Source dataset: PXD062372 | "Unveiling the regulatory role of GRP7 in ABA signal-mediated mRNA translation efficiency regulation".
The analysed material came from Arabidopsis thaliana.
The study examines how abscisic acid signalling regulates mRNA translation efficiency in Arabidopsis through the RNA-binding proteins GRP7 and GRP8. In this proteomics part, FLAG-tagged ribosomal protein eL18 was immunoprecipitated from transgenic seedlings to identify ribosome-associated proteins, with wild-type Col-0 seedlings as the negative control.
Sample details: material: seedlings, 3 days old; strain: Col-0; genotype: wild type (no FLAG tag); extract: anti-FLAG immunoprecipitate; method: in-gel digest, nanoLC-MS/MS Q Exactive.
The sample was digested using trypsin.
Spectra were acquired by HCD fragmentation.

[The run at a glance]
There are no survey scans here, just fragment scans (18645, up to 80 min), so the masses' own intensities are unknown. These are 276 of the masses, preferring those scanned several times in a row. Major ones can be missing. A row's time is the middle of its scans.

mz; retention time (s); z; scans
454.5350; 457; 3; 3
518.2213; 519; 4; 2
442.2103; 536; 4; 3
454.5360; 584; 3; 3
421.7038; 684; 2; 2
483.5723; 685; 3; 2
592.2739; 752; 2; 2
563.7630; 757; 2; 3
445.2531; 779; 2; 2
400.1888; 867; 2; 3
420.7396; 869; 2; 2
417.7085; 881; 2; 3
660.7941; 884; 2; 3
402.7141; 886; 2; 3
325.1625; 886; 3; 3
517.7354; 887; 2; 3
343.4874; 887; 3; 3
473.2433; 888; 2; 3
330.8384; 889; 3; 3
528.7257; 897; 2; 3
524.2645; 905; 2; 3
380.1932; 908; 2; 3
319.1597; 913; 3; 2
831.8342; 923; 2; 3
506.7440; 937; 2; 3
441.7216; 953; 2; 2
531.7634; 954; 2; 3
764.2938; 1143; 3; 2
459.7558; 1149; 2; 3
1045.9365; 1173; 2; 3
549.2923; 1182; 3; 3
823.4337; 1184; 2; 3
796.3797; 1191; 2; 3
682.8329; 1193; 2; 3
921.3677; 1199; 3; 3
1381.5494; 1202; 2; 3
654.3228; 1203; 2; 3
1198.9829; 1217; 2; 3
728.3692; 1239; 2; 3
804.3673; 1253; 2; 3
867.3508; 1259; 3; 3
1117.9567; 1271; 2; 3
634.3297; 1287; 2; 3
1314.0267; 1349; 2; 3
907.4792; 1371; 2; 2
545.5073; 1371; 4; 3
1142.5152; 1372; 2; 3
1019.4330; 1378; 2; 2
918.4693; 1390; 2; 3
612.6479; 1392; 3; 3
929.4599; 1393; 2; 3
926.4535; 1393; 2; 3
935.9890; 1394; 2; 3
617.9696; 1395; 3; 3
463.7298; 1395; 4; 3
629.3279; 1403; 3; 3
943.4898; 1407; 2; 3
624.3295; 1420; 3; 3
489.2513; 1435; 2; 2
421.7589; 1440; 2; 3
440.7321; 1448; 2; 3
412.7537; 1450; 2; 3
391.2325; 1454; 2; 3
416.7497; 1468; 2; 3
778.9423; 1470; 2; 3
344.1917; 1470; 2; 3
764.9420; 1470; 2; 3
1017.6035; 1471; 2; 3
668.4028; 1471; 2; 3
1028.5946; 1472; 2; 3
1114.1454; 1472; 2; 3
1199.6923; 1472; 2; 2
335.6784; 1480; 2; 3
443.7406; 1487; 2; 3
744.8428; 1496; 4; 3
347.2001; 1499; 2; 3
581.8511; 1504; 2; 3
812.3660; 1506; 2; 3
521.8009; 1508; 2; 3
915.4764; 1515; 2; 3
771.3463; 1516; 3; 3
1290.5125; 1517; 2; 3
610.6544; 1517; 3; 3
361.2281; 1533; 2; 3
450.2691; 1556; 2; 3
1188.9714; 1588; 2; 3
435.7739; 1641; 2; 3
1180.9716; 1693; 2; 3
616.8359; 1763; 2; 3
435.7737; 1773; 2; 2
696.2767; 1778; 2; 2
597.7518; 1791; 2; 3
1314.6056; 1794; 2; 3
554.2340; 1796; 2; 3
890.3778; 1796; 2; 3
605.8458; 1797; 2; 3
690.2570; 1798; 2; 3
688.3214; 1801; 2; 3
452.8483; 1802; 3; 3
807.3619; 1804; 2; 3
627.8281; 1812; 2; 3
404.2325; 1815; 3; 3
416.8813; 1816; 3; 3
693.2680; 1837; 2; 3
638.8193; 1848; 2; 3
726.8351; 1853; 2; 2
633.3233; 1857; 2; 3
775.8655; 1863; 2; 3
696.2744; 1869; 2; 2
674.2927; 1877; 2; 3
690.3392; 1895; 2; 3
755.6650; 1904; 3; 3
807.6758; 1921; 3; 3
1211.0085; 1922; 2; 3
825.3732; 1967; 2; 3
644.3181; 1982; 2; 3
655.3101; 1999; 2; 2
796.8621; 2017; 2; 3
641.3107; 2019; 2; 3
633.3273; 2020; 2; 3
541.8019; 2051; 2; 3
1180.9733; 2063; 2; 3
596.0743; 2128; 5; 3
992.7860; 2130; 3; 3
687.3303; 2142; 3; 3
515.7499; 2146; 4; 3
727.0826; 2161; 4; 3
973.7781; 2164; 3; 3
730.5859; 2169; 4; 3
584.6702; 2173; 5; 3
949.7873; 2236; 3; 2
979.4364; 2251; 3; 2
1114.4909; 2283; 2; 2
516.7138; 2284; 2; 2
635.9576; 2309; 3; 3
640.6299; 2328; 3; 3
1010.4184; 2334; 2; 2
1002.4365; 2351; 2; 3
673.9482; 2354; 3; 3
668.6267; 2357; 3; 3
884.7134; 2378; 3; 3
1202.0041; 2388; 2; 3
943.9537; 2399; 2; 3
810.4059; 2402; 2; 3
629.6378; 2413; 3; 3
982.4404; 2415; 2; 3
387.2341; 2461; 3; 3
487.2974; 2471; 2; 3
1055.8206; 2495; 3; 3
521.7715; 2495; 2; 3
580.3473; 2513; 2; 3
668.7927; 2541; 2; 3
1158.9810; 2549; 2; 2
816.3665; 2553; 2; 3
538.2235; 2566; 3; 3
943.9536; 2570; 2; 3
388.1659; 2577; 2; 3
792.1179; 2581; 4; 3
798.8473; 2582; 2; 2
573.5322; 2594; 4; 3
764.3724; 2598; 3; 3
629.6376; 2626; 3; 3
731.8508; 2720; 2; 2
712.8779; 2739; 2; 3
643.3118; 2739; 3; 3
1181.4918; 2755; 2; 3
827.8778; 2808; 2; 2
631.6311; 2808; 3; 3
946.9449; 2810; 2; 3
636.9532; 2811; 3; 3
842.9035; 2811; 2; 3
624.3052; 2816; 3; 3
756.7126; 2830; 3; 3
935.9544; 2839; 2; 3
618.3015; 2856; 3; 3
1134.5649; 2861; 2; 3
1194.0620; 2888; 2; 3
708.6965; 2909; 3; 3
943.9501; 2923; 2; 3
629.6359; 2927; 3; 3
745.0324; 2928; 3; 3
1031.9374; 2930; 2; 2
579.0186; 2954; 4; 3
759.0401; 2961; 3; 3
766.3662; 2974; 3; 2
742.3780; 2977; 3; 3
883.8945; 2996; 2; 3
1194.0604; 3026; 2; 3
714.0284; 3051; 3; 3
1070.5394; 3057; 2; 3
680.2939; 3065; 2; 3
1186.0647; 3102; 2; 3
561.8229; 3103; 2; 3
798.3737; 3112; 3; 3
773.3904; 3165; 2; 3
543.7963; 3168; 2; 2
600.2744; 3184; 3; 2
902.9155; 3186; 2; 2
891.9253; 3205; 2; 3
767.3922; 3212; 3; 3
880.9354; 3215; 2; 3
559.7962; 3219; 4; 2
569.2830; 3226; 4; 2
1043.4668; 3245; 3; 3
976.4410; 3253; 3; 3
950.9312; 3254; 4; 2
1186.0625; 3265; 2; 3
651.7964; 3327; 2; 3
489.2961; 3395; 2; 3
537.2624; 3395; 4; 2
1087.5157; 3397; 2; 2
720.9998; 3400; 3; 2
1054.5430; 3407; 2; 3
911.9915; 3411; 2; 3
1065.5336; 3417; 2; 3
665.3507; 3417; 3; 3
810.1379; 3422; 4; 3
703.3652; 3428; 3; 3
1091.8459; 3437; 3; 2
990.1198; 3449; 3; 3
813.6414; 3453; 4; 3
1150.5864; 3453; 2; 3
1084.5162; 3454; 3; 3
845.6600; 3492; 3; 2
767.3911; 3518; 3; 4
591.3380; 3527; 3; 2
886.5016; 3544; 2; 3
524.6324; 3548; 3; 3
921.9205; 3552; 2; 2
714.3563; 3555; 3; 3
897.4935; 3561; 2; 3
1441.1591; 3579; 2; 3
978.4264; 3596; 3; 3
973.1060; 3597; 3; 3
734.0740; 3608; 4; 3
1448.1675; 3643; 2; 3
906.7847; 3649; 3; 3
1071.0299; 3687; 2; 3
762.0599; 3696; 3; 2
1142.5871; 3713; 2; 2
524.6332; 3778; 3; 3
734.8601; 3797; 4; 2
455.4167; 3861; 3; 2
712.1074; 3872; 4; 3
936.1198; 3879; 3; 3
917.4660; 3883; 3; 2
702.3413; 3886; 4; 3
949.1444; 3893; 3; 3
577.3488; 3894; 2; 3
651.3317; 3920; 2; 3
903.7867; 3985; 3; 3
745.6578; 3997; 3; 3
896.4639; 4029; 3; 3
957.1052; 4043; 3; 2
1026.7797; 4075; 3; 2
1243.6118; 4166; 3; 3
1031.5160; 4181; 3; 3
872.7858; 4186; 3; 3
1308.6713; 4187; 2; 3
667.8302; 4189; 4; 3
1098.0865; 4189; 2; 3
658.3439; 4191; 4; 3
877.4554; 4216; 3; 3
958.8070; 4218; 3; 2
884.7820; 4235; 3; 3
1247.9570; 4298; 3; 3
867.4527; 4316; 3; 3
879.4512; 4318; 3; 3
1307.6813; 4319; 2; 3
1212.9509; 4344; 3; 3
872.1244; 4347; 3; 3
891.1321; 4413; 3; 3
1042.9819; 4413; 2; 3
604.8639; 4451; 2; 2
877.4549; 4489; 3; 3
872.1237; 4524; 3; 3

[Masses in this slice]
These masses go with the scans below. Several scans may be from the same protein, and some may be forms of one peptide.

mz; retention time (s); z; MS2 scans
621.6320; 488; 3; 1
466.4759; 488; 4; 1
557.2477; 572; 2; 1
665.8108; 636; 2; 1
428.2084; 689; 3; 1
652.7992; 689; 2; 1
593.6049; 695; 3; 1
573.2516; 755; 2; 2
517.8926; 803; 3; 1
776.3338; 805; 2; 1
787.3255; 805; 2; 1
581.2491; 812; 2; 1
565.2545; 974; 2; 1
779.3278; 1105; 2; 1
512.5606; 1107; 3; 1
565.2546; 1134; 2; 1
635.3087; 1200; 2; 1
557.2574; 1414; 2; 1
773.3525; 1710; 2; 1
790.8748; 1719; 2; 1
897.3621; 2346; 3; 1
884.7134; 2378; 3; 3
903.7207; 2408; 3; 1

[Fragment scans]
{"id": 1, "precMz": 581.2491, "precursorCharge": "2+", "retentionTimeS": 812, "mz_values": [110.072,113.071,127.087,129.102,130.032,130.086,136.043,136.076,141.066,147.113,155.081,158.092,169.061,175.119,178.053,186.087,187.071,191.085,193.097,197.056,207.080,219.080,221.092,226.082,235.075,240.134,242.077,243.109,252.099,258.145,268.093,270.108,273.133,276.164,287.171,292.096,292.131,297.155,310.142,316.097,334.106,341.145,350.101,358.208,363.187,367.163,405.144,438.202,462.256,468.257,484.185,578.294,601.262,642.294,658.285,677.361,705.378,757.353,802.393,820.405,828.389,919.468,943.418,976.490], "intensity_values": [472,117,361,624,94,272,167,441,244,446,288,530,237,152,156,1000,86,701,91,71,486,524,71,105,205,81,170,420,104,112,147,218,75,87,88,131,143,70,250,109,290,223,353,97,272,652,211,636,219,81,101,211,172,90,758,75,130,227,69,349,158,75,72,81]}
ID: M[Oxidation]ADAVGYAGM[Dioxidation]K
ID confidence: 0.90
Assigned peaks:
| m/z | ion |
|---|---|
| 129.10 | y1-H2O |
| 130.09 | y1-NH3 |
| 136.08 | Imm-Y |
| 147.11 | y1 |
| 155.08 | b2-CH4SO |
| 191.09 | a2 |
| 219.08 | b2 |
| 270.11 | b3-CH4SO |
| 292.10 | internal AGM[Dioxidation] |
| 292.13 | y2-H2O |
| 310.14 | y2 |
| 316.10 | b3-H2O |
| 334.11 | b3 |
| 341.15 | b4-CH4SO |
| 367.16 | y3 |
| 405.14 | b4 |
| 438.20 | y4 |
| 601.26 | y5 |
| 658.29 | y6 |
| 757.35 | y7 |
| 828.39 | y8 |
| 943.42 | y9 |

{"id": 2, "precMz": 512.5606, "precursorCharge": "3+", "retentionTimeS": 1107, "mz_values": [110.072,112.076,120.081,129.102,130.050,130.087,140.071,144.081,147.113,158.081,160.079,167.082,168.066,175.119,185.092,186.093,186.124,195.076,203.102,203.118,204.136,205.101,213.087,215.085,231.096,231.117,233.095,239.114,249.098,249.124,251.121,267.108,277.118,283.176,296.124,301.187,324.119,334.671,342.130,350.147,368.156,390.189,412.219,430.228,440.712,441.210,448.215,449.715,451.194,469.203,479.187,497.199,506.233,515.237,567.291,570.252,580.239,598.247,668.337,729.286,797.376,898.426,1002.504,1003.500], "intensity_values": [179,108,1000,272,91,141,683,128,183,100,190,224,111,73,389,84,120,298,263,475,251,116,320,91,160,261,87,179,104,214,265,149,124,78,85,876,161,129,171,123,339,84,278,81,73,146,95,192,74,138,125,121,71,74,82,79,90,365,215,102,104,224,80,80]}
ID: ETEFMTETHEPGK
ID confidence: 0.99
Assigned peaks:
| m/z | ion |
|---|---|
| 110.07 | Imm-H |
| 120.08 | Imm-F |
| 129.10 | y1-H2O |
| 130.09 | y1-NH3 |
| 147.11 | y1 |
| 186.12 | y2-H2O |
| 203.10 | a2 |
| 204.14 | y2 |
| 205.10 | internal MT-CO |
| 213.09 | b2-H2O |
| 215.09 | internal MT-H2O |
| 231.10 | b2 |
| 233.10 | internal MT |
| 239.11 | internal TH |
| 249.10 | internal HE-H2O |
| 249.12 | internal EF-CO |
| 267.11 | internal HE |
| 277.12 | internal EF |
| 283.18 | y3-H2O |
| 301.19 | y3 |
| 334.67 | y6 2+ |
| 342.13 | b3-H2O |
| 350.15 | internal ETH-H2O |
| 368.16 | internal ETH |
| 390.19 | y7-H2O 2+ |
| 412.22 | y4-H2O |
| 430.23 | y4 |
| 440.71 | y8-H2O 2+ |
| 441.21 | y8-NH3 2+ |
| 449.72 | y8 2+ |
| 469.20 | internal TETH |
| 497.20 | internal ETHE |
| 506.23 | y9-H2O 2+ |
| 515.24 | y9 2+ |
| 567.29 | y5 |
| 668.34 | y6 |
| 797.38 | y7 |
| 898.43 | y8 |

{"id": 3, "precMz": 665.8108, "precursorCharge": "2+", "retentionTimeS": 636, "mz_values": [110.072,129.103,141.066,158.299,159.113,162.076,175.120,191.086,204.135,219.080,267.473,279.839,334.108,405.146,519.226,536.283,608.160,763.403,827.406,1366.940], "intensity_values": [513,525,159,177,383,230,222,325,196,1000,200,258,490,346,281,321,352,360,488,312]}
Relative to scan 1, this peptide measures about 169.12 Da heavier. Recurring here: scan 1's b2, b3 and b4. Shifted by that mass: that scan's y3 to 536.28 (y5 here), y6 to 827.41 (y8 here).
ID: M[Oxidation]ADAVGYAGM[Oxidation]KGK
ID confidence: 0.99
Assigned peaks:
| m/z | ion |
|---|---|
| 129.10 | y1-H2O |
| 191.09 | a2 |
| 204.14 | y2 |
| 219.08 | b2 |
| 334.11 | b3 |
| 405.15 | b4 |
| 536.28 | y5 |
| 827.41 | y8 |

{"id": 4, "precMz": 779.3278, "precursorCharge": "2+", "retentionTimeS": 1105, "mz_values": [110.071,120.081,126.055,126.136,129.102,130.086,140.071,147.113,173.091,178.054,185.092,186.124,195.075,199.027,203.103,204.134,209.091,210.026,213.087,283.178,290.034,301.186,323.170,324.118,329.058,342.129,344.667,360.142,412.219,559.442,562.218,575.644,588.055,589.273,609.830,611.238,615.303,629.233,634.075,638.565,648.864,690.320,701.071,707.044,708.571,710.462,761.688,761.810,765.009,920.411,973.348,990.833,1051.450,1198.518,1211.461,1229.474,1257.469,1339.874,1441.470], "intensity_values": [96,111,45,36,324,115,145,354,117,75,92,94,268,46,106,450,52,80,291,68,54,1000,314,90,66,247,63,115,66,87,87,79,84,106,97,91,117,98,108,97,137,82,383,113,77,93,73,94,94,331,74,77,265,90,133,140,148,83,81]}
Against scan 2, this peptide measures about 21.98 Da heavier. The peaks in common include scan 2's y1, y2 and y3. Shifted by that mass: scan 2's y5 to 589.27, y6 to 690.32, y8 to 920.41.
ID: ETEFMTETHEPGK with a sodium ion in place of a proton (+21.982 Da) (unlocalised)
ID confidence: 0.90
Assigned peaks:
| m/z | ion |
|---|---|
| 110.07 | Imm-H |
| 120.08 | Imm-F |
| 129.10 | y1-H2O |
| 130.09 | y1-NH3 |
| 147.11 | y1 |
| 186.12 | y2-H2O |
| 203.10 | a2 |
| 204.13 | y2 |
| 213.09 | b2-H2O |
| 283.18 | y3-H2O |
| 301.19 | y3 |
| 342.13 | b3-H2O |
| 360.14 | b3 |
| 589.27 | y5 |
| 629.23 | b10 2+ |
| 690.32 | y6 |
| 920.41 | y8 |
| 1051.45 | y9 |
| 1198.52 | y10 |
| 1229.47 | a10 |
| 1257.47 | b10 |

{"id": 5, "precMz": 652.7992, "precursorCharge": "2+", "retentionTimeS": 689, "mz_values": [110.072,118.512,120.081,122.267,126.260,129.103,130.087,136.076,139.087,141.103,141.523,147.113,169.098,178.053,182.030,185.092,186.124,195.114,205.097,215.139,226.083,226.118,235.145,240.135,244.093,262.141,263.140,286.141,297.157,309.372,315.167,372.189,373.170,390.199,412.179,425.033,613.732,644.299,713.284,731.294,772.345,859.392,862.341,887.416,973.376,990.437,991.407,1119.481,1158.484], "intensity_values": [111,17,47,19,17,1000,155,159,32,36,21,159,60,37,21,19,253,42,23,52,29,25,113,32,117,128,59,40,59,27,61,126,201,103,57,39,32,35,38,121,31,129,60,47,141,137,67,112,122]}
ID: GKEMGQYVQDK with a sodium ion in place of a proton (+21.982 Da); the site is not settled
ID confidence: 0.90
Assigned peaks:
| m/z | ion |
|---|---|
| 129.10 | y1-H2O |
| 130.09 | y1-NH3 |
| 136.08 | Imm-Y |
| 147.11 | y1 |
| 169.10 | b2-NH3 |
| 186.12 | b2 |
| 297.16 | b3-H2O |
| 315.17 | b3 |
| 412.18 | y3 |
| 859.39 | y7 |
| 990.44 | y8 |
| 1119.48 | y9 |
| 1158.48 | b10 |

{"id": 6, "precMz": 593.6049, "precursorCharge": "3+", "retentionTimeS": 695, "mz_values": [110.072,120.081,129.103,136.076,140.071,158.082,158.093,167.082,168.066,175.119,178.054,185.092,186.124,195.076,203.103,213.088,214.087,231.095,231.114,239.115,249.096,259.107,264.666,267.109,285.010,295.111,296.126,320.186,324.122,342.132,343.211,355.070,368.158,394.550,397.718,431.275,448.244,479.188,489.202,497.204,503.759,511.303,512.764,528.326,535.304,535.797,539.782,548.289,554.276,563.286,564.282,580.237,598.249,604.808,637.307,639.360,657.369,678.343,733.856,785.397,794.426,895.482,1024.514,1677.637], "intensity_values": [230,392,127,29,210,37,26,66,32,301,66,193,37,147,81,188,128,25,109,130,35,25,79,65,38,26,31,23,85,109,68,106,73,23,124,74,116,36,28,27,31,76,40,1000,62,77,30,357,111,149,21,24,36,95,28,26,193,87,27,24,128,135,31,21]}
ID: ETEFM[Oxidation]TETHEPGKAR
ID confidence: 0.99
Assigned peaks:
| m/z | ion |
|---|---|
| 110.07 | Imm-H |
| 120.08 | Imm-F |
| 158.09 | y1-NH3 |
| 175.12 | y1 |
| 186.12 | internal GK |
| 203.10 | a2 |
| 213.09 | b2-H2O |
| 231.10 | b2 |
| 239.12 | internal TH |
| 264.67 | y5 2+ |
| 267.11 | internal HE |
| 295.11 | internal FM[Oxidation] |
| 320.19 | y6-H2O 2+ |
| 342.13 | b3-H2O |
| 368.16 | internal ETH |
| 397.72 | y7 2+ |
| 431.28 | y4 |
| 448.24 | y8 2+ |
| 489.20 | b4-H2O |
| 503.76 | y9-H2O 2+ |
| 511.30 | y5-NH3 |
| 512.76 | y9 2+ |
| 528.33 | y5 |
| 554.28 | y10-H2O 2+ |
| 563.29 | y10 2+ |
| 639.36 | y6-H2O |
| 657.37 | y6 |
| 794.43 | y7 |
| 895.48 | y8 |
| 1024.51 | y9 |

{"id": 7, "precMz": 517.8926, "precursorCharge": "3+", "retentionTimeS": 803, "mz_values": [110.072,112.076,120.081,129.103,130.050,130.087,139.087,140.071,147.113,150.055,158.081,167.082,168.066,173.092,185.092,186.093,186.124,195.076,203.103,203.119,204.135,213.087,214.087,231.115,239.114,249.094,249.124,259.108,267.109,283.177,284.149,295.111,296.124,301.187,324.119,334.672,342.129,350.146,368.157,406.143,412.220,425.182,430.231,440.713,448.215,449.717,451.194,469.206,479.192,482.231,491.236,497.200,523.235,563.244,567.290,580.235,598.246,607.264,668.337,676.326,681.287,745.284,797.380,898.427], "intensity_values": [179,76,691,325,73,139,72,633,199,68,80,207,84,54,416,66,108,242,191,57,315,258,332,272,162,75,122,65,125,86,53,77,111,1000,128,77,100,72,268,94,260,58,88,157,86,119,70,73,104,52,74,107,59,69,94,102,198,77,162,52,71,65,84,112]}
Compared with scan 2, the neutral mass is about 16.00 Da heavier. Recurring here: that scan's y3, y4, y5, y6, y6 2+, y7, y8 and y8 2+. Moved by the same mass, divided by the ion's charge: scan 2's y9 2+ to 523.24.
ID: ETEFM[Oxidation]TETHEPGK
ID confidence: 0.99
Assigned peaks:
| m/z | ion |
|---|---|
| 110.07 | Imm-H |
| 120.08 | Imm-F |
| 129.10 | y1-H2O |
| 130.09 | y1-NH3 |
| 147.11 | y1 |
| 186.12 | y2-H2O |
| 203.10 | a2 |
| 204.14 | y2 |
| 213.09 | b2-H2O |
| 239.11 | internal TH |
| 267.11 | internal HE |
| 283.18 | y3-H2O |
| 284.15 | y5 2+ |
| 295.11 | internal FM[Oxidation] |
| 301.19 | y3 |
| 334.67 | y6 2+ |
| 342.13 | b3-H2O |
| 350.15 | internal ETH-H2O |
| 368.16 | internal ETH |
| 412.22 | y4-H2O |
| 430.23 | y4 |
| 440.71 | y8-H2O 2+ |
| 449.72 | y8 2+ |
| 469.21 | internal TETH |
| 491.24 | y9-CH4SO 2+ |
| 497.20 | internal ETHE |
| 523.24 | y9 2+ |
| 567.29 | y5 |
| 668.34 | y6 |
| 797.38 | y7 |
| 898.43 | y8 |

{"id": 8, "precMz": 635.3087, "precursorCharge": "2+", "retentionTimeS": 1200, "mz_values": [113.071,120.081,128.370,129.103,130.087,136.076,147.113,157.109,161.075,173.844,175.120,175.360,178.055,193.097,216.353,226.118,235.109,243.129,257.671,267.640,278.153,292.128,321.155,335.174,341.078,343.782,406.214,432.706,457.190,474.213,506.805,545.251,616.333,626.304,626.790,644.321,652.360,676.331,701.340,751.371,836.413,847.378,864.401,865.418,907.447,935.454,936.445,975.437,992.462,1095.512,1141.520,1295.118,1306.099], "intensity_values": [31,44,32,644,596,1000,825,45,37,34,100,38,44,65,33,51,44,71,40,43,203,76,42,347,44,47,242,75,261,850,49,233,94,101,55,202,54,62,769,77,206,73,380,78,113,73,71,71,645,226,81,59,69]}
ID: RMADAVGYAGMK
ID confidence: 0.99
Assigned peaks:
| m/z | ion |
|---|---|
| 129.10 | y1-H2O |
| 130.09 | y1-NH3 |
| 136.08 | Imm-Y |
| 147.11 | y1 |
| 235.11 | internal YA |
| 278.15 | y2 |
| 292.13 | internal GYA |
| 335.17 | y3 |
| 406.21 | y4 |
| 432.71 | b8 2+ |
| 457.19 | b4-NH3 |
| 474.21 | b4 |
| 545.25 | b5 |
| 626.30 | y6 |
| 626.79 | precursor-NH3 2+ |
| 644.32 | b6 |
| 701.34 | b7 |
| 836.41 | a8 |
| 847.38 | b8-NH3 |
| 864.40 | b8 |
| 907.45 | a9 |
| 935.45 | b9 |
| 975.44 | b10-NH3 |
| 992.46 | b10 |
| 1095.51 | y11-H2O |

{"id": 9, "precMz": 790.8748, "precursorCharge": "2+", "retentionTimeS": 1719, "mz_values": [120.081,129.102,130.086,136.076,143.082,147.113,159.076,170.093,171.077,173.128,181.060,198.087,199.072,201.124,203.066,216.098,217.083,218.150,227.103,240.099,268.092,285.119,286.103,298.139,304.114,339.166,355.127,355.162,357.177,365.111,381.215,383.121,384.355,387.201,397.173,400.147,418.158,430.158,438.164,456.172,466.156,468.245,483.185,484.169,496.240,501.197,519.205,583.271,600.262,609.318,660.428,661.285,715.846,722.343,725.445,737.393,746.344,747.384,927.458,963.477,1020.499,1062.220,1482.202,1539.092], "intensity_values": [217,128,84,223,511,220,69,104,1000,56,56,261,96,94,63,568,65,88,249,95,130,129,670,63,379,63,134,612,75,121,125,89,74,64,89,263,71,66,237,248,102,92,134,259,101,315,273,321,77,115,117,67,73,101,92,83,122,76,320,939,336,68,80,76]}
ID: [Carbamidomethyl]-GTSDTVPEQLDYAK
ID confidence: 0.75
Other contenders: other (0.25)
Assigned peaks:
| m/z | ion |
|---|---|
| 129.10 | y1-H2O |
| 130.09 | y1-NH3 |
| 136.08 | Imm-Y |
| 147.11 | y1 |
| 198.09 | b2-H2O |
| 201.12 | y2-NH3 |
| 216.10 | b2 |
| 218.15 | y2 |
| 285.12 | b3-H2O |
| 286.10 | internal TSD-H2O |
| 304.11 | internal TSD |
| 355.16 | internal PEQ |
| 357.18 | internal QLD |
| 381.22 | y3 |
| 400.15 | b4-H2O |
| 418.16 | b4 |
| 468.25 | internal PEQL |
| 496.24 | y4 |
| 501.20 | b5-H2O |
| 519.21 | b5 |
| 583.27 | internal PEQLD |
| 600.26 | b6-H2O |
| 609.32 | y5 |
| 963.48 | y8 |

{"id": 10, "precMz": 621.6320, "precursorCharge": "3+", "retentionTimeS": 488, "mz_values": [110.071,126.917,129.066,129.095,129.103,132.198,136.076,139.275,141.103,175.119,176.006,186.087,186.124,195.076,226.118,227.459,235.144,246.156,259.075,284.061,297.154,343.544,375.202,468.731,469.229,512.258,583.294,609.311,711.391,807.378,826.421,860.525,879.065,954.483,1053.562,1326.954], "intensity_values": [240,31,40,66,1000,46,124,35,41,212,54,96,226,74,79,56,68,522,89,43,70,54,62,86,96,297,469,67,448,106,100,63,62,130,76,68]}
ID: GKEM[Oxidation]GQYVQDKAHEAR
ID confidence: 0.99
Assigned peaks:
| m/z | ion |
|---|---|
| 110.07 | Imm-H |
| 136.08 | Imm-Y |
| 175.12 | y1 |
| 186.09 | internal GQ |
| 186.12 | b2 |
| 246.16 | y2 |
| 297.15 | b3-H2O |
| 375.20 | y3 |
| 468.73 | y8-H2O 2+ |
| 469.23 | y8-NH3 2+ |
| 512.26 | y4 |
| 583.29 | y5 |
| 711.39 | y6 |
| 826.42 | y7 |
| 954.48 | y8 |
| 1053.56 | y9 |

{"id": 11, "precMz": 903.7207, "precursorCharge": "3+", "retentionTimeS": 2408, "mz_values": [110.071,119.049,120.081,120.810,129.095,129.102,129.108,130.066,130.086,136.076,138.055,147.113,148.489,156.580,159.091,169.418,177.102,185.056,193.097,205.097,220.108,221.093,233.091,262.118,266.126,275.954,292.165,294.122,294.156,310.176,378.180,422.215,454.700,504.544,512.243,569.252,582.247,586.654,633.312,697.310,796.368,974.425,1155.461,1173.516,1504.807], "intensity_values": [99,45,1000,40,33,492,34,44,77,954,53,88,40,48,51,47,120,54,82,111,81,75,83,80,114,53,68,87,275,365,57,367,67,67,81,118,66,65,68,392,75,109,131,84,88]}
ID: [Carbamidomethyl]-VHQPNYEDDVGFGGYGGYGAGSDYK
ID confidence: 0.25
Other contenders: VH[Carbamidomethyl]QPNYEDDVGFGGYGGYGAGSDYK (0.15); other (0.60)
Assigned peaks for the first candidate:
| m/z | ion |
|---|---|
| 110.07 | Imm-H |
| 120.08 | Imm-F |
| 129.10 | a1 |
| 130.09 | y1-NH3 |
| 136.08 | Imm-Y |
| 147.11 | y1 |
| 177.10 | internal GF-CO |
| 193.10 | internal GY-CO |
| 205.10 | internal GF |
| 221.09 | internal GY |
| 262.12 | internal GFG |
| 266.13 | internal HQ |
| 292.17 | y2-H2O |
| 294.16 | b2 |
| 310.18 | y2 |
| 422.22 | b3 |
| 454.70 | b7-NH3 2+ |
| 512.24 | y4 |
| 569.25 | y5 |
| 633.31 | b5 |
| 697.31 | y7 |
| 796.37 | b6 |
| 974.43 | y10 |
| 1155.46 | b9 |

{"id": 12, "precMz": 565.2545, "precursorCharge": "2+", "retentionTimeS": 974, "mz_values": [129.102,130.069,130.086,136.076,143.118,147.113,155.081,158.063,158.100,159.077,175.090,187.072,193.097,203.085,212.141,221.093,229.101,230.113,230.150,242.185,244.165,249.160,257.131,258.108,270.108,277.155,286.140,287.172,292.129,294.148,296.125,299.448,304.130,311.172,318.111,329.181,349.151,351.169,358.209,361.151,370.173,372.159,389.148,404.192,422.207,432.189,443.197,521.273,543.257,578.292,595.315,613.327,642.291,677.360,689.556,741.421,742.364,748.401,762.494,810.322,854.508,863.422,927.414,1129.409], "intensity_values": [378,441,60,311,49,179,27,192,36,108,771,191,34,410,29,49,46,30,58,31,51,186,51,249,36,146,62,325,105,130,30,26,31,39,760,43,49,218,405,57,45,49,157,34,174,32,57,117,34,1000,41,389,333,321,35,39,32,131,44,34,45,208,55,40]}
ID: MADAVGYAGM[Oxidation]K
ID confidence: 0.99
Assigned peaks:
| m/z | ion |
|---|---|
| 129.10 | y1-H2O |
| 130.09 | y1-NH3 |
| 136.08 | Imm-Y |
| 147.11 | y1 |
| 175.09 | a2 |
| 203.09 | b2 |
| 230.15 | y2-CH4SO |
| 258.11 | internal ADA |
| 286.14 | internal DAV |
| 287.17 | y3-CH4SO |
| 292.13 | internal GYA |
| 294.15 | y2 |
| 318.11 | b3 |
| 349.15 | internal GYAG |
| 351.17 | y3 |
| 358.21 | y4-CH4SO |
| 361.15 | a4 |
| 389.15 | b4 |
| 422.21 | y4 |
| 521.27 | y5-CH4SO |
| 578.29 | y6-CH4SO |
| 642.29 | y6 |
| 677.36 | y7-CH4SO |
| 748.40 | y8-CH4SO |
| 863.42 | y9-CH4SO |
| 927.41 | y9 |

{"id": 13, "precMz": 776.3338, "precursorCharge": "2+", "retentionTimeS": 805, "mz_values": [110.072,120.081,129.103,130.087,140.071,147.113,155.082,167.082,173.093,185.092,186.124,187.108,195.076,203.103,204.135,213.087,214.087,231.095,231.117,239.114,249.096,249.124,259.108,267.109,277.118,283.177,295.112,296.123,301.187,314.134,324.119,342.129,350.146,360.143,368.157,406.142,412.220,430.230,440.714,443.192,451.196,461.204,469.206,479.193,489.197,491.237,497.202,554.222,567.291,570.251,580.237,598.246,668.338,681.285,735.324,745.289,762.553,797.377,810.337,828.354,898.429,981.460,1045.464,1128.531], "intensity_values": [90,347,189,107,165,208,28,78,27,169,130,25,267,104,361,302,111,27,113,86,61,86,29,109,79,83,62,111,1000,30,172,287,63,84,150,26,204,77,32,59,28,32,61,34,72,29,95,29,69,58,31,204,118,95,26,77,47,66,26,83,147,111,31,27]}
Same neutral mass as scan 7, at another charge and at about the same time. Recurring here: scan 7's y1, y2, y3, y4, y5, y6, y7 and y8.
ID: ETEFM[Oxidation]TETHEPGK
ID confidence: 0.99
Assigned peaks:
| m/z | ion |
|---|---|
| 110.07 | Imm-H |
| 120.08 | Imm-F |
| 129.10 | y1-H2O |
| 130.09 | y1-NH3 |
| 147.11 | y1 |
| 155.08 | internal PG |
| 186.12 | y2-H2O |
| 187.11 | y2-NH3 |
| 203.10 | a2 |
| 204.14 | y2 |
| 213.09 | b2-H2O |
| 231.10 | b2 |
| 239.11 | internal TH |
| 249.12 | internal EF-CO |
| 259.11 | internal EF-H2O |
| 267.11 | internal HE |
| 277.12 | internal EF |
| 283.18 | y3-H2O |
| 295.11 | internal FM[Oxidation] |
| 301.19 | y3 |
| 342.13 | b3-H2O |
| 350.15 | internal ETH-H2O |
| 360.14 | b3 |
| 368.16 | internal ETH |
| 412.22 | y4-H2O |
| 430.23 | y4 |
| 440.71 | y8-H2O 2+ |
| 469.21 | internal TETH |
| 489.20 | b4-H2O |
| 497.20 | internal ETHE |
| 567.29 | y5 |
| 668.34 | y6 |
| 797.38 | y7 |
| 898.43 | y8 |
| 981.46 | y9-CH4SO |
| 1045.46 | y9 |
| 1128.53 | y10-CH4SO |

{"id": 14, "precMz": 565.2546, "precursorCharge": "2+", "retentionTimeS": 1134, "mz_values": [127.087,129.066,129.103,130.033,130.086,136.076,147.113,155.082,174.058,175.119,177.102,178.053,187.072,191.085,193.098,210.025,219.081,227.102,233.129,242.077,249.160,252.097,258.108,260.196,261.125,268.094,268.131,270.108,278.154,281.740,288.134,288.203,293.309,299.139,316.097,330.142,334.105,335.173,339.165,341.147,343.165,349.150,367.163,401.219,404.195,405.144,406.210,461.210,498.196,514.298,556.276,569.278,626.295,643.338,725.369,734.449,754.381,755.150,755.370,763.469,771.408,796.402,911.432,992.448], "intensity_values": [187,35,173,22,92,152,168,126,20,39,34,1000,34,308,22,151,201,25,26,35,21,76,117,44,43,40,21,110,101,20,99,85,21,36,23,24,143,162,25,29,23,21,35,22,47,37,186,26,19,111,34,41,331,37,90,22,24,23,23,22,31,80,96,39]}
Relative to scan 1, this peptide measures about 31.99 Da lighter. Shared peaks include scan 1's b2, b3, b4 and y1. Shifted by that mass: that scan's y2 to 278.15, y3 to 335.17, y4 to 406.21, y5 to 569.28, y6 to 626.30.
ID: M[Oxidation]ADAVGYAGMK
ID confidence: 0.99
Assigned peaks:
| m/z | ion |
|---|---|
| 129.07 | internal AG |
| 129.10 | y1-H2O |
| 130.09 | y1-NH3 |
| 136.08 | Imm-Y |
| 147.11 | y1 |
| 155.08 | b2-CH4SO |
| 187.07 | internal AD |
| 191.09 | a2 |
| 219.08 | b2 |
| 258.11 | internal ADA |
| 261.13 | y2-NH3 |
| 270.11 | b3-CH4SO |
| 278.15 | y2 |
| 316.10 | b3-H2O |
| 334.11 | b3 |
| 335.17 | y3 |
| 341.15 | b4-CH4SO |
| 349.15 | internal GYAG |
| 405.14 | b4 |
| 406.21 | y4 |
| 569.28 | y5 |
| 626.30 | y6 |
| 725.37 | y7 |
| 796.40 | y8 |
| 911.43 | y9 |

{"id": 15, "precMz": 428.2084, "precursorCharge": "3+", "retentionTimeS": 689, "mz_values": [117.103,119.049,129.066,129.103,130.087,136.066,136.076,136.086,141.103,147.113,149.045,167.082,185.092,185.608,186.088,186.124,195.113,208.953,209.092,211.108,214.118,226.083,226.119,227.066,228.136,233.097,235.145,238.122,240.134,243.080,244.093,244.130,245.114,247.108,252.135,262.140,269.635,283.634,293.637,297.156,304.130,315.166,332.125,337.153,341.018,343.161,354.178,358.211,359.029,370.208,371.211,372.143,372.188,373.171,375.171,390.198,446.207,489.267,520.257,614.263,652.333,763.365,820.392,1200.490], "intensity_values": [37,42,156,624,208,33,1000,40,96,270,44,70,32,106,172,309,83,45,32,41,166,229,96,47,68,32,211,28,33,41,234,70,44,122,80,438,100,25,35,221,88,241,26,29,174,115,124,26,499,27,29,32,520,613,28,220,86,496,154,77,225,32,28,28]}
Compared with scan 5, this peptide measures about 21.98 Da lighter. The peaks in common include that scan's b2, b3 and y1. Moved by the same mass: that scan's y3 to 390.20.
ID: GKEMGQYVQDK
ID confidence: 0.99
Assigned peaks:
| m/z | ion |
|---|---|
| 129.10 | y1-H2O |
| 130.09 | y1-NH3 |
| 136.08 | Imm-Y |
| 147.11 | y1 |
| 186.09 | internal GQ |
| 186.12 | b2 |
| 228.14 | internal VQ |
| 244.09 | internal QD |
| 244.13 | y2-H2O |
| 245.11 | y2-NH3 |
| 262.14 | y2 |
| 297.16 | b3-H2O |
| 315.17 | b3 |
| 343.16 | internal VQD |
| 372.19 | y3-H2O |
| 373.17 | y3-NH3 |
| 390.20 | y3 |
| 446.21 | b4 |
| 489.27 | y4 |
| 614.26 | b6-NH3 |
| 652.33 | y5 |
| 763.37 | y6-NH3 |
| 820.39 | y7-NH3 |

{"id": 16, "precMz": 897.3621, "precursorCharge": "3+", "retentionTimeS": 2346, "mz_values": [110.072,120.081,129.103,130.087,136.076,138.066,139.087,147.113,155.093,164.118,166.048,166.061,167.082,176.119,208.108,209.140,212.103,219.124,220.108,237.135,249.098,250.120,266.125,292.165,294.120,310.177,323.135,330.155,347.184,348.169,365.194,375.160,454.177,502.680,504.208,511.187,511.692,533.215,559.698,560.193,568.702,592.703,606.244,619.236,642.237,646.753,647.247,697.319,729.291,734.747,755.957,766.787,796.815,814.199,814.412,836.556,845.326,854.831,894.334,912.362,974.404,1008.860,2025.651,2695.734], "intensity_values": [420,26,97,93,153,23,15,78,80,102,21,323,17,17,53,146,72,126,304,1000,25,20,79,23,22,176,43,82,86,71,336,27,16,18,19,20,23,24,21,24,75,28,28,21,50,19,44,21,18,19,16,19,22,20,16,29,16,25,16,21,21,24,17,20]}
ID: VHQPNYEDDVGFGGYGGYGAGSDYK, carrying a calcium ion in place of two protons (+37.947 Da) at an undetermined site
ID confidence: 0.40
Other contenders: other (0.60)
Assigned peaks:
| m/z | ion |
|---|---|
| 110.07 | Imm-H |
| 120.08 | Imm-F |
| 129.10 | y1-H2O |
| 130.09 | y1-NH3 |
| 136.08 | Imm-Y |
| 147.11 | y1 |
| 209.14 | a2 |
| 212.10 | internal PN |
| 219.12 | b2-H2O |
| 237.14 | b2 |
| 266.13 | internal HQ |
| 292.17 | y2-H2O |
| 310.18 | y2 |
| 347.18 | b3-H2O |
| 348.17 | b3-NH3 |
| 365.19 | b3 |
| 502.68 | b8-NH3 2+ |
| 511.19 | b8 2+ |
| 511.69 | b8 2+ isotope |
| 559.70 | b9-H2O 2+ |
| 560.19 | b9-NH3 2+ |
| 568.70 | b9 2+ |
| 646.75 | b11 2+ |
| 697.32 | y7 |

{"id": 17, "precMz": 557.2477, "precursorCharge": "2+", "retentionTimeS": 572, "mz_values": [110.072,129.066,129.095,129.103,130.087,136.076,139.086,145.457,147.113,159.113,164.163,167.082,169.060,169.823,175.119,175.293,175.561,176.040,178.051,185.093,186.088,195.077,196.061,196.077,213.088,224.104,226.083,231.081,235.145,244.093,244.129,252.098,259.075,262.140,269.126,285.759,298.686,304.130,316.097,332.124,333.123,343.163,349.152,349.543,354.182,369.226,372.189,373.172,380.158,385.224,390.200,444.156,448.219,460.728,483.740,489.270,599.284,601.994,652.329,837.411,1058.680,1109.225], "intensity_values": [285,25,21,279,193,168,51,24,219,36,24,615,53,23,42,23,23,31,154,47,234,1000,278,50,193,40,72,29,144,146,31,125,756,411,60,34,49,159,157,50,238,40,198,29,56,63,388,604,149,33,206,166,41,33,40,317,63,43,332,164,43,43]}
Against scan 15, this peptide measures about 169.12 Da lighter. Recurring here: scan 15's y1, y2, y3, y4 and y5.
ID: EM[Oxidation]GQYVQDK
ID confidence: 0.98
Assigned peaks:
| m/z | ion |
|---|---|
| 129.10 | y1-H2O |
| 130.09 | y1-NH3 |
| 136.08 | Imm-Y |
| 147.11 | y1 |
| 186.09 | internal GQ |
| 213.09 | b2-CH4SO |
| 244.09 | internal QD |
| 244.13 | y2-H2O |
| 259.08 | b2-H2O |
| 262.14 | y2 |
| 316.10 | b3-H2O |
| 333.12 | internal M[Oxidation]GQ |
| 343.16 | internal VQD |
| 349.15 | internal GQY |
| 372.19 | y3-H2O |
| 373.17 | y3-NH3 |
| 390.20 | y3 |
| 444.16 | b4-H2O |
| 448.22 | internal GQYV |
| 489.27 | y4 |
| 652.33 | y5 |
| 837.41 | y7 |

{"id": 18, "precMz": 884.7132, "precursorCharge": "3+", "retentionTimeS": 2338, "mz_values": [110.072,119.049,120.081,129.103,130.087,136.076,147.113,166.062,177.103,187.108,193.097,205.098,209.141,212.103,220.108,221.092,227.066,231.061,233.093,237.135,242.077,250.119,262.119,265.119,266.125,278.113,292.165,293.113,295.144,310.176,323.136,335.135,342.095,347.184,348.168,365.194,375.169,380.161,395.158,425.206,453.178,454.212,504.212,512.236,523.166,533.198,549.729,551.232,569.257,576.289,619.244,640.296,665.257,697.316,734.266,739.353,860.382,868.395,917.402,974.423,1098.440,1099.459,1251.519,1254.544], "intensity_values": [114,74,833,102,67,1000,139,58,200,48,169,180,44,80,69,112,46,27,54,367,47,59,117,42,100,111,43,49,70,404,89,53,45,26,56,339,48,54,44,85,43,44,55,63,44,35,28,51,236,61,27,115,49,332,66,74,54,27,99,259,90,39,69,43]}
ID: VHQPNYEDDVGFGGYGGYGAGSDYK
ID confidence: 0.99
Assigned peaks:
| m/z | ion |
|---|---|
| 110.07 | Imm-H |
| 120.08 | Imm-F |
| 129.10 | y1-H2O |
| 130.09 | y1-NH3 |
| 136.08 | Imm-Y |
| 147.11 | y1 |
| 177.10 | internal GF-CO |
| 193.10 | internal GY-CO |
| 205.10 | internal GF |
| 209.14 | a2 |
| 212.10 | internal PN |
| 221.09 | internal GY |
| 231.06 | internal DD |
| 237.14 | b2 |
| 250.12 | internal NY-CO |
| 262.12 | internal GFG |
| 265.12 | internal YE-CO |
| 266.13 | internal HQ |
| 278.11 | internal NY |
| 292.17 | y2-H2O |
| 293.11 | internal YE |
| 310.18 | y2 |
| 335.14 | internal GGYG |
| 347.18 | b3-H2O |
| 348.17 | b3-NH3 |
| 365.19 | b3 |
| 375.17 | internal PNY |
| 425.21 | y3 |
| 504.21 | internal PNYE |
| 512.24 | y4 |
| 523.17 | internal YEDD |
| 549.73 | b9 2+ |
| 569.26 | y5 |
| 576.29 | b5 |
| 640.30 | y6 |
| 697.32 | y7 |
| 734.27 | internal PNYEDD |
| 739.35 | b6 |
| 860.38 | y8 |
| 868.40 | b7 |
| 917.40 | y9 |
| 974.42 | y10 |
| 1251.52 | y13 |
| 1254.54 | b11 |

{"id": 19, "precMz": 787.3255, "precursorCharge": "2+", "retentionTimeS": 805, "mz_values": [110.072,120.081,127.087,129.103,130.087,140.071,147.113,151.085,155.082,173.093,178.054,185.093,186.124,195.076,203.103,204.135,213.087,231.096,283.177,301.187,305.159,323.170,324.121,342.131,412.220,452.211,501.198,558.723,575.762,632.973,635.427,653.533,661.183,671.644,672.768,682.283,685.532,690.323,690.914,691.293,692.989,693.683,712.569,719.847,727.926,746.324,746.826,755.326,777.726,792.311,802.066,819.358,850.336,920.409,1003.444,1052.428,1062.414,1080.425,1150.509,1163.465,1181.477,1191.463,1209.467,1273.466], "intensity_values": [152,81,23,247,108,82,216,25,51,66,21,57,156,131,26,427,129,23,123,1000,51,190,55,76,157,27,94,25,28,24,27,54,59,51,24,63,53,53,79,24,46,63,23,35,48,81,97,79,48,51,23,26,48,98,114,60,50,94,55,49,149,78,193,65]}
Relative to scan 4, the neutral mass is about 16.00 Da heavier. Shared peaks include scan 4's y1, y2, y3, y6 and y8. Shifted by that mass: scan 4's b10 to 1273.47.
ID: ETEFM[Oxidation]TETHEPGK + a sodium ion in place of a proton (+21.982 Da) (site open)
ID confidence: 0.90
Assigned peaks:
| m/z | ion |
|---|---|
| 110.07 | Imm-H |
| 120.08 | Imm-F |
| 127.09 | internal PG-CO |
| 129.10 | y1-H2O |
| 130.09 | y1-NH3 |
| 147.11 | y1 |
| 155.08 | internal PG |
| 186.12 | y2-H2O |
| 203.10 | a2 |
| 204.14 | y2 |
| 213.09 | b2-H2O |
| 231.10 | b2 |
| 283.18 | y3-H2O |
| 301.19 | y3 |
| 342.13 | b3-H2O |
| 452.21 | y4 |
| 690.32 | y6 |
| 691.29 | b6-CH4SO |
| 755.33 | precursor-CH4SO 2+ |
| 819.36 | y7 |
| 920.41 | y8 |
| 1003.44 | y9-CH4SO |
| 1150.51 | y10-CH4SO |
| 1209.47 | b10-CH4SO |
| 1273.47 | b10 |

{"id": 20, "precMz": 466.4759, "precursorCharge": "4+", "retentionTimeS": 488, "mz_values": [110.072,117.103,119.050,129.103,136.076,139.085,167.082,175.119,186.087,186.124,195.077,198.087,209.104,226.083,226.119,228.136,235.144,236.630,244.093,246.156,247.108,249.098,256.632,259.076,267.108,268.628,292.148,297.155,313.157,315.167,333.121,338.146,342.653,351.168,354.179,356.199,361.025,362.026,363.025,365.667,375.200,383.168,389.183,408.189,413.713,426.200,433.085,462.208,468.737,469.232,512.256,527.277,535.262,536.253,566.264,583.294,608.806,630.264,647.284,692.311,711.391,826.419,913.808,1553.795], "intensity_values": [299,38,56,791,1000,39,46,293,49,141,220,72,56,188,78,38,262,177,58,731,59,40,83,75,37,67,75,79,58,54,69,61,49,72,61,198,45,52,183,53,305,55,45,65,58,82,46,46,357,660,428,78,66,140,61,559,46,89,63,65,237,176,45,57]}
Same neutral mass as scan 10, in a different charge state and at about the same time. Recurring here: that scan's b2, y1, y2, y3, y4, y5, y6 and y7.
ID: GKEM[Oxidation]GQYVQDKAHEAR
ID confidence: 0.99
Assigned peaks:
| m/z | ion |
|---|---|
| 110.07 | Imm-H |
| 136.08 | Imm-Y |
| 175.12 | y1 |
| 186.09 | internal GQ |
| 186.12 | b2 |
| 209.10 | internal AH |
| 228.14 | internal VQ |
| 244.09 | internal QD |
| 246.16 | y2 |
| 249.10 | internal HE-H2O |
| 256.63 | y4 2+ |
| 267.11 | internal HE |
| 292.15 | y5 2+ |
| 297.16 | b3-H2O |
| 315.17 | b3 |
| 333.12 | internal M[Oxidation]GQ |
| 338.15 | internal AHE |
| 356.20 | y6 2+ |
| 375.20 | y3 |
| 413.71 | y7 2+ |
| 468.74 | y8-H2O 2+ |
| 469.23 | y8-NH3 2+ |
| 512.26 | y4 |
| 527.28 | y9 2+ |
| 566.26 | y5-NH3 |
| 583.29 | y5 |
| 608.81 | y10 2+ |
| 647.28 | b6 |
| 711.39 | y6 |
| 826.42 | y7 |

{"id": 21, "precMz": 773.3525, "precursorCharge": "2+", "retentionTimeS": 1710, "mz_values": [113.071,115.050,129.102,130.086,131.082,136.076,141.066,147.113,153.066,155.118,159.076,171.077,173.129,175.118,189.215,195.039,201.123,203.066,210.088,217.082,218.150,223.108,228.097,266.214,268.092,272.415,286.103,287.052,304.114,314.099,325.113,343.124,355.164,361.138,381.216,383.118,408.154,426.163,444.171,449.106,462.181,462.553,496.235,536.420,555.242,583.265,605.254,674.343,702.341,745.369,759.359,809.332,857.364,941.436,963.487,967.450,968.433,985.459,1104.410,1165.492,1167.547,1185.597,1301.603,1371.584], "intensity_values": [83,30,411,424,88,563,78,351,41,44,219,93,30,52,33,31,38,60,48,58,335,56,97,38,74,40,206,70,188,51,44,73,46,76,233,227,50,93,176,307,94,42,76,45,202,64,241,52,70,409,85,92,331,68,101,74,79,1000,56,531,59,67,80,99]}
ID: GTSDTVPEQLDYAK + a sodium ion in place of a proton (+21.982 Da) (site open)
ID confidence: 0.90
Assigned peaks:
| m/z | ion |
|---|---|
| 129.10 | y1-H2O |
| 130.09 | y1-NH3 |
| 131.08 | a2 |
| 136.08 | Imm-Y |
| 141.07 | b2-H2O |
| 147.11 | y1 |
| 159.08 | b2 |
| 201.12 | y2-NH3 |
| 203.07 | internal SD |
| 217.08 | internal DT |
| 218.15 | y2 |
| 228.10 | b3-H2O |
| 286.10 | internal TSD-H2O |
| 304.11 | internal TSD |
| 343.12 | b4-H2O |
| 361.14 | b4 |
| 381.22 | y3 |
| 444.17 | b5-H2O |
| 462.18 | b5 |
| 496.24 | y4 |
| 605.25 | internal PE[Cation:Na]QLD |
| 809.33 | b8 |
| 967.45 | y8-H2O |
| 968.43 | y8-NH3 |
| 985.46 | y8 |
| 1165.49 | b11 |
| 1167.55 | y10-H2O |
| 1185.60 | y10 |

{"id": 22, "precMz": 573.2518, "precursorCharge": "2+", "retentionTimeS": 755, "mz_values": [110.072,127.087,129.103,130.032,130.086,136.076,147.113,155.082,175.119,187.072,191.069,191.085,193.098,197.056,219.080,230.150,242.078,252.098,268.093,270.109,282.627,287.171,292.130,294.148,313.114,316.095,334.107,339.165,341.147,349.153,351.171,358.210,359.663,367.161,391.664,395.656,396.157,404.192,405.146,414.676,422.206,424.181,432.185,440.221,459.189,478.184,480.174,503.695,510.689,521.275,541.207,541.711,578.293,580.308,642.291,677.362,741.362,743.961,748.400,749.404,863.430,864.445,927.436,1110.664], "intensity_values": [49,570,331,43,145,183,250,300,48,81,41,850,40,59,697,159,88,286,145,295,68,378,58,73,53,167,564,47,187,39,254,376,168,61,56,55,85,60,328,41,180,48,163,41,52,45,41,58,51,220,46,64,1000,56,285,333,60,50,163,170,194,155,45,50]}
Against scan 14, this peptide measures about 15.99 Da heavier. Shared peaks include scan 14's b2, b3, b4 and y1. Shifted by that mass: scan 14's y2 to 294.15, y3 to 351.17, y4 to 422.21, y6 to 642.29, y7 to 741.36.
ID: M[Oxidation]ADAVGYAGM[Oxidation]K
ID confidence: 0.99
Assigned peaks:
| m/z | ion |
|---|---|
| 129.10 | y1-H2O |
| 130.09 | y1-NH3 |
| 136.08 | Imm-Y |
| 147.11 | y1 |
| 155.08 | b2-CH4SO |
| 191.09 | a2 |
| 219.08 | b2 |
| 230.15 | y2-CH4SO |
| 270.11 | b3-CH4SO |
| 287.17 | y3-CH4SO |
| 292.13 | internal GYA |
| 294.15 | y2 |
| 316.10 | b3-H2O |
| 334.11 | b3 |
| 341.15 | b4-CH4SO |
| 349.15 | internal GYAG |
| 351.17 | y3 |
| 358.21 | y4-CH4SO |
| 405.15 | b4 |
| 422.21 | y4 |
| 521.28 | y5-CH4SO |
| 578.29 | y6-CH4SO |
| 642.29 | y6 |
| 677.36 | y7-CH4SO |
| 741.36 | y7 |
| 748.40 | y8-CH4SO |
| 863.43 | y9-CH4SO |
| 927.44 | y9 |

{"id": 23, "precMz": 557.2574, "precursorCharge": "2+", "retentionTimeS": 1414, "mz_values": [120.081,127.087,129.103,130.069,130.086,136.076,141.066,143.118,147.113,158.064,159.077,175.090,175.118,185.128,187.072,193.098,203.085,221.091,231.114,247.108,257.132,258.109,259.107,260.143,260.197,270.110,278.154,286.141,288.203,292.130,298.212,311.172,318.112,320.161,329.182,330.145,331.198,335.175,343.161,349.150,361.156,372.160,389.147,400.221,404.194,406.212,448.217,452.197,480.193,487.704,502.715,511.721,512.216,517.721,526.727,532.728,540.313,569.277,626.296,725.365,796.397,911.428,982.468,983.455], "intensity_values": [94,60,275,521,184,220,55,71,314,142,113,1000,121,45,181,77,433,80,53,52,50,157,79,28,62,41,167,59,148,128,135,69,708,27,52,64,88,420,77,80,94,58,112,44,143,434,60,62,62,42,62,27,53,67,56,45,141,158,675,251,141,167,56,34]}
Relative to scan 12, the neutral mass is about 15.99 Da lighter. The peaks in common include scan 12's b2, b3, b4 and y1. Shifted by that mass: that scan's y2 to 278.15, y3 to 335.18, y4 to 406.21, y6 to 626.30, y9 to 911.43.
ID: MADAVGYAGMK
ID confidence: 0.99
Assigned peaks:
| m/z | ion |
|---|---|
| 129.10 | y1-H2O |
| 130.09 | y1-NH3 |
| 136.08 | Imm-Y |
| 147.11 | y1 |
| 159.08 | internal AD-CO |
| 175.09 | a2 |
| 187.07 | internal AD |
| 193.10 | internal GY-CO |
| 203.09 | b2 |
| 221.09 | internal GY |
| 258.11 | internal ADA |
| 260.14 | y2-H2O |
| 278.15 | y2 |
| 286.14 | internal DAV |
| 292.13 | internal GYA |
| 318.11 | b3 |
| 320.16 | internal VGY |
| 335.18 | y3 |
| 343.16 | internal DAVG |
| 349.15 | internal GYAG |
| 361.16 | a4 |
| 389.15 | b4 |
| 406.21 | y4 |
| 569.28 | y5 |
| 626.30 | y6 |
| 725.37 | y7 |
| 796.40 | y8 |
| 911.43 | y9 |
| 982.47 | y10 |

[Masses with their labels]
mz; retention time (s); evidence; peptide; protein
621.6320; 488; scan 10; GKEM[Oxidation]GQYVQDKAHEAR; OL2
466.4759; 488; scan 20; GKEM[Oxidation]GQYVQDKAHEAR; OL2
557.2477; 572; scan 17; EM[Oxidation]GQYVQDK; OL2
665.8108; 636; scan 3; M[Oxidation]ADAVGYAGM[Oxidation]KGK; OL2
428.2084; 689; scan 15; GKEMGQYVQDK; OL2
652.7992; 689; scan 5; GKEMGQYVQDK and a sodium ion in place of a proton (+21.982 Da), position not fixed by the fragments; OL2
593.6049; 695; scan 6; ETEFM[Oxidation]TETHEPGKAR; OL2
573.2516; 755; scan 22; M[Oxidation]ADAVGYAGM[Oxidation]K; OL2
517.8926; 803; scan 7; ETEFM[Oxidation]TETHEPGK; OL2
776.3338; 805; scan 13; ETEFM[Oxidation]TETHEPGK; OL2
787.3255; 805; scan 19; ETEFM[Oxidation]TETHEPGK, carrying a sodium ion in place of a proton (+21.982 Da) at an undetermined site; OL2
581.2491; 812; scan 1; M[Oxidation]ADAVGYAGM[Dioxidation]K; OL2
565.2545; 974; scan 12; MADAVGYAGM[Oxidation]K; OL2
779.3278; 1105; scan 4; ETEFMTETHEPGK plus a sodium ion in place of a proton (+21.982 Da), site not determined; OL2
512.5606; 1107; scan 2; ETEFMTETHEPGK; OL2
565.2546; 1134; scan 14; M[Oxidation]ADAVGYAGMK; OL2
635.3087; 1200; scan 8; RMADAVGYAGMK; OL2
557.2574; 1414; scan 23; MADAVGYAGMK; OL2
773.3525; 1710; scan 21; GTSDTVPEQLDYAK with a sodium ion in place of a proton (+21.982 Da); the site is not settled; OL2
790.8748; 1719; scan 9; [Carbamidomethyl]-GTSDTVPEQLDYAK (uncertain); OL2, if the peptide is right
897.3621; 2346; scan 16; VHQPNYEDDVGFGGYGGYGAGSDYK plus a calcium ion in place of two protons (+37.947 Da), site not determined (only a guess); OL2, if the peptide is right
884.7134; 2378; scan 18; VHQPNYEDDVGFGGYGGYGAGSDYK; OL2
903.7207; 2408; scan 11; [Carbamidomethyl]-VHQPNYEDDVGFGGYGGYGAGSDYK (only a guess); OL2, if the peptide is right

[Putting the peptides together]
- Scans 1, 2, 3, 4, 5, 6, 7, 8, 10, 12, 13, 14, 15, 17, 18, 19, 20, 21, 22 and 23: 10 peptides of Oleosin 20.3 kDa (OL2, Q42431). These scans cover residues 19-43, 131-144 and 146-188 of its 191 residues. Scans 9, 11 and 16 may belong here too.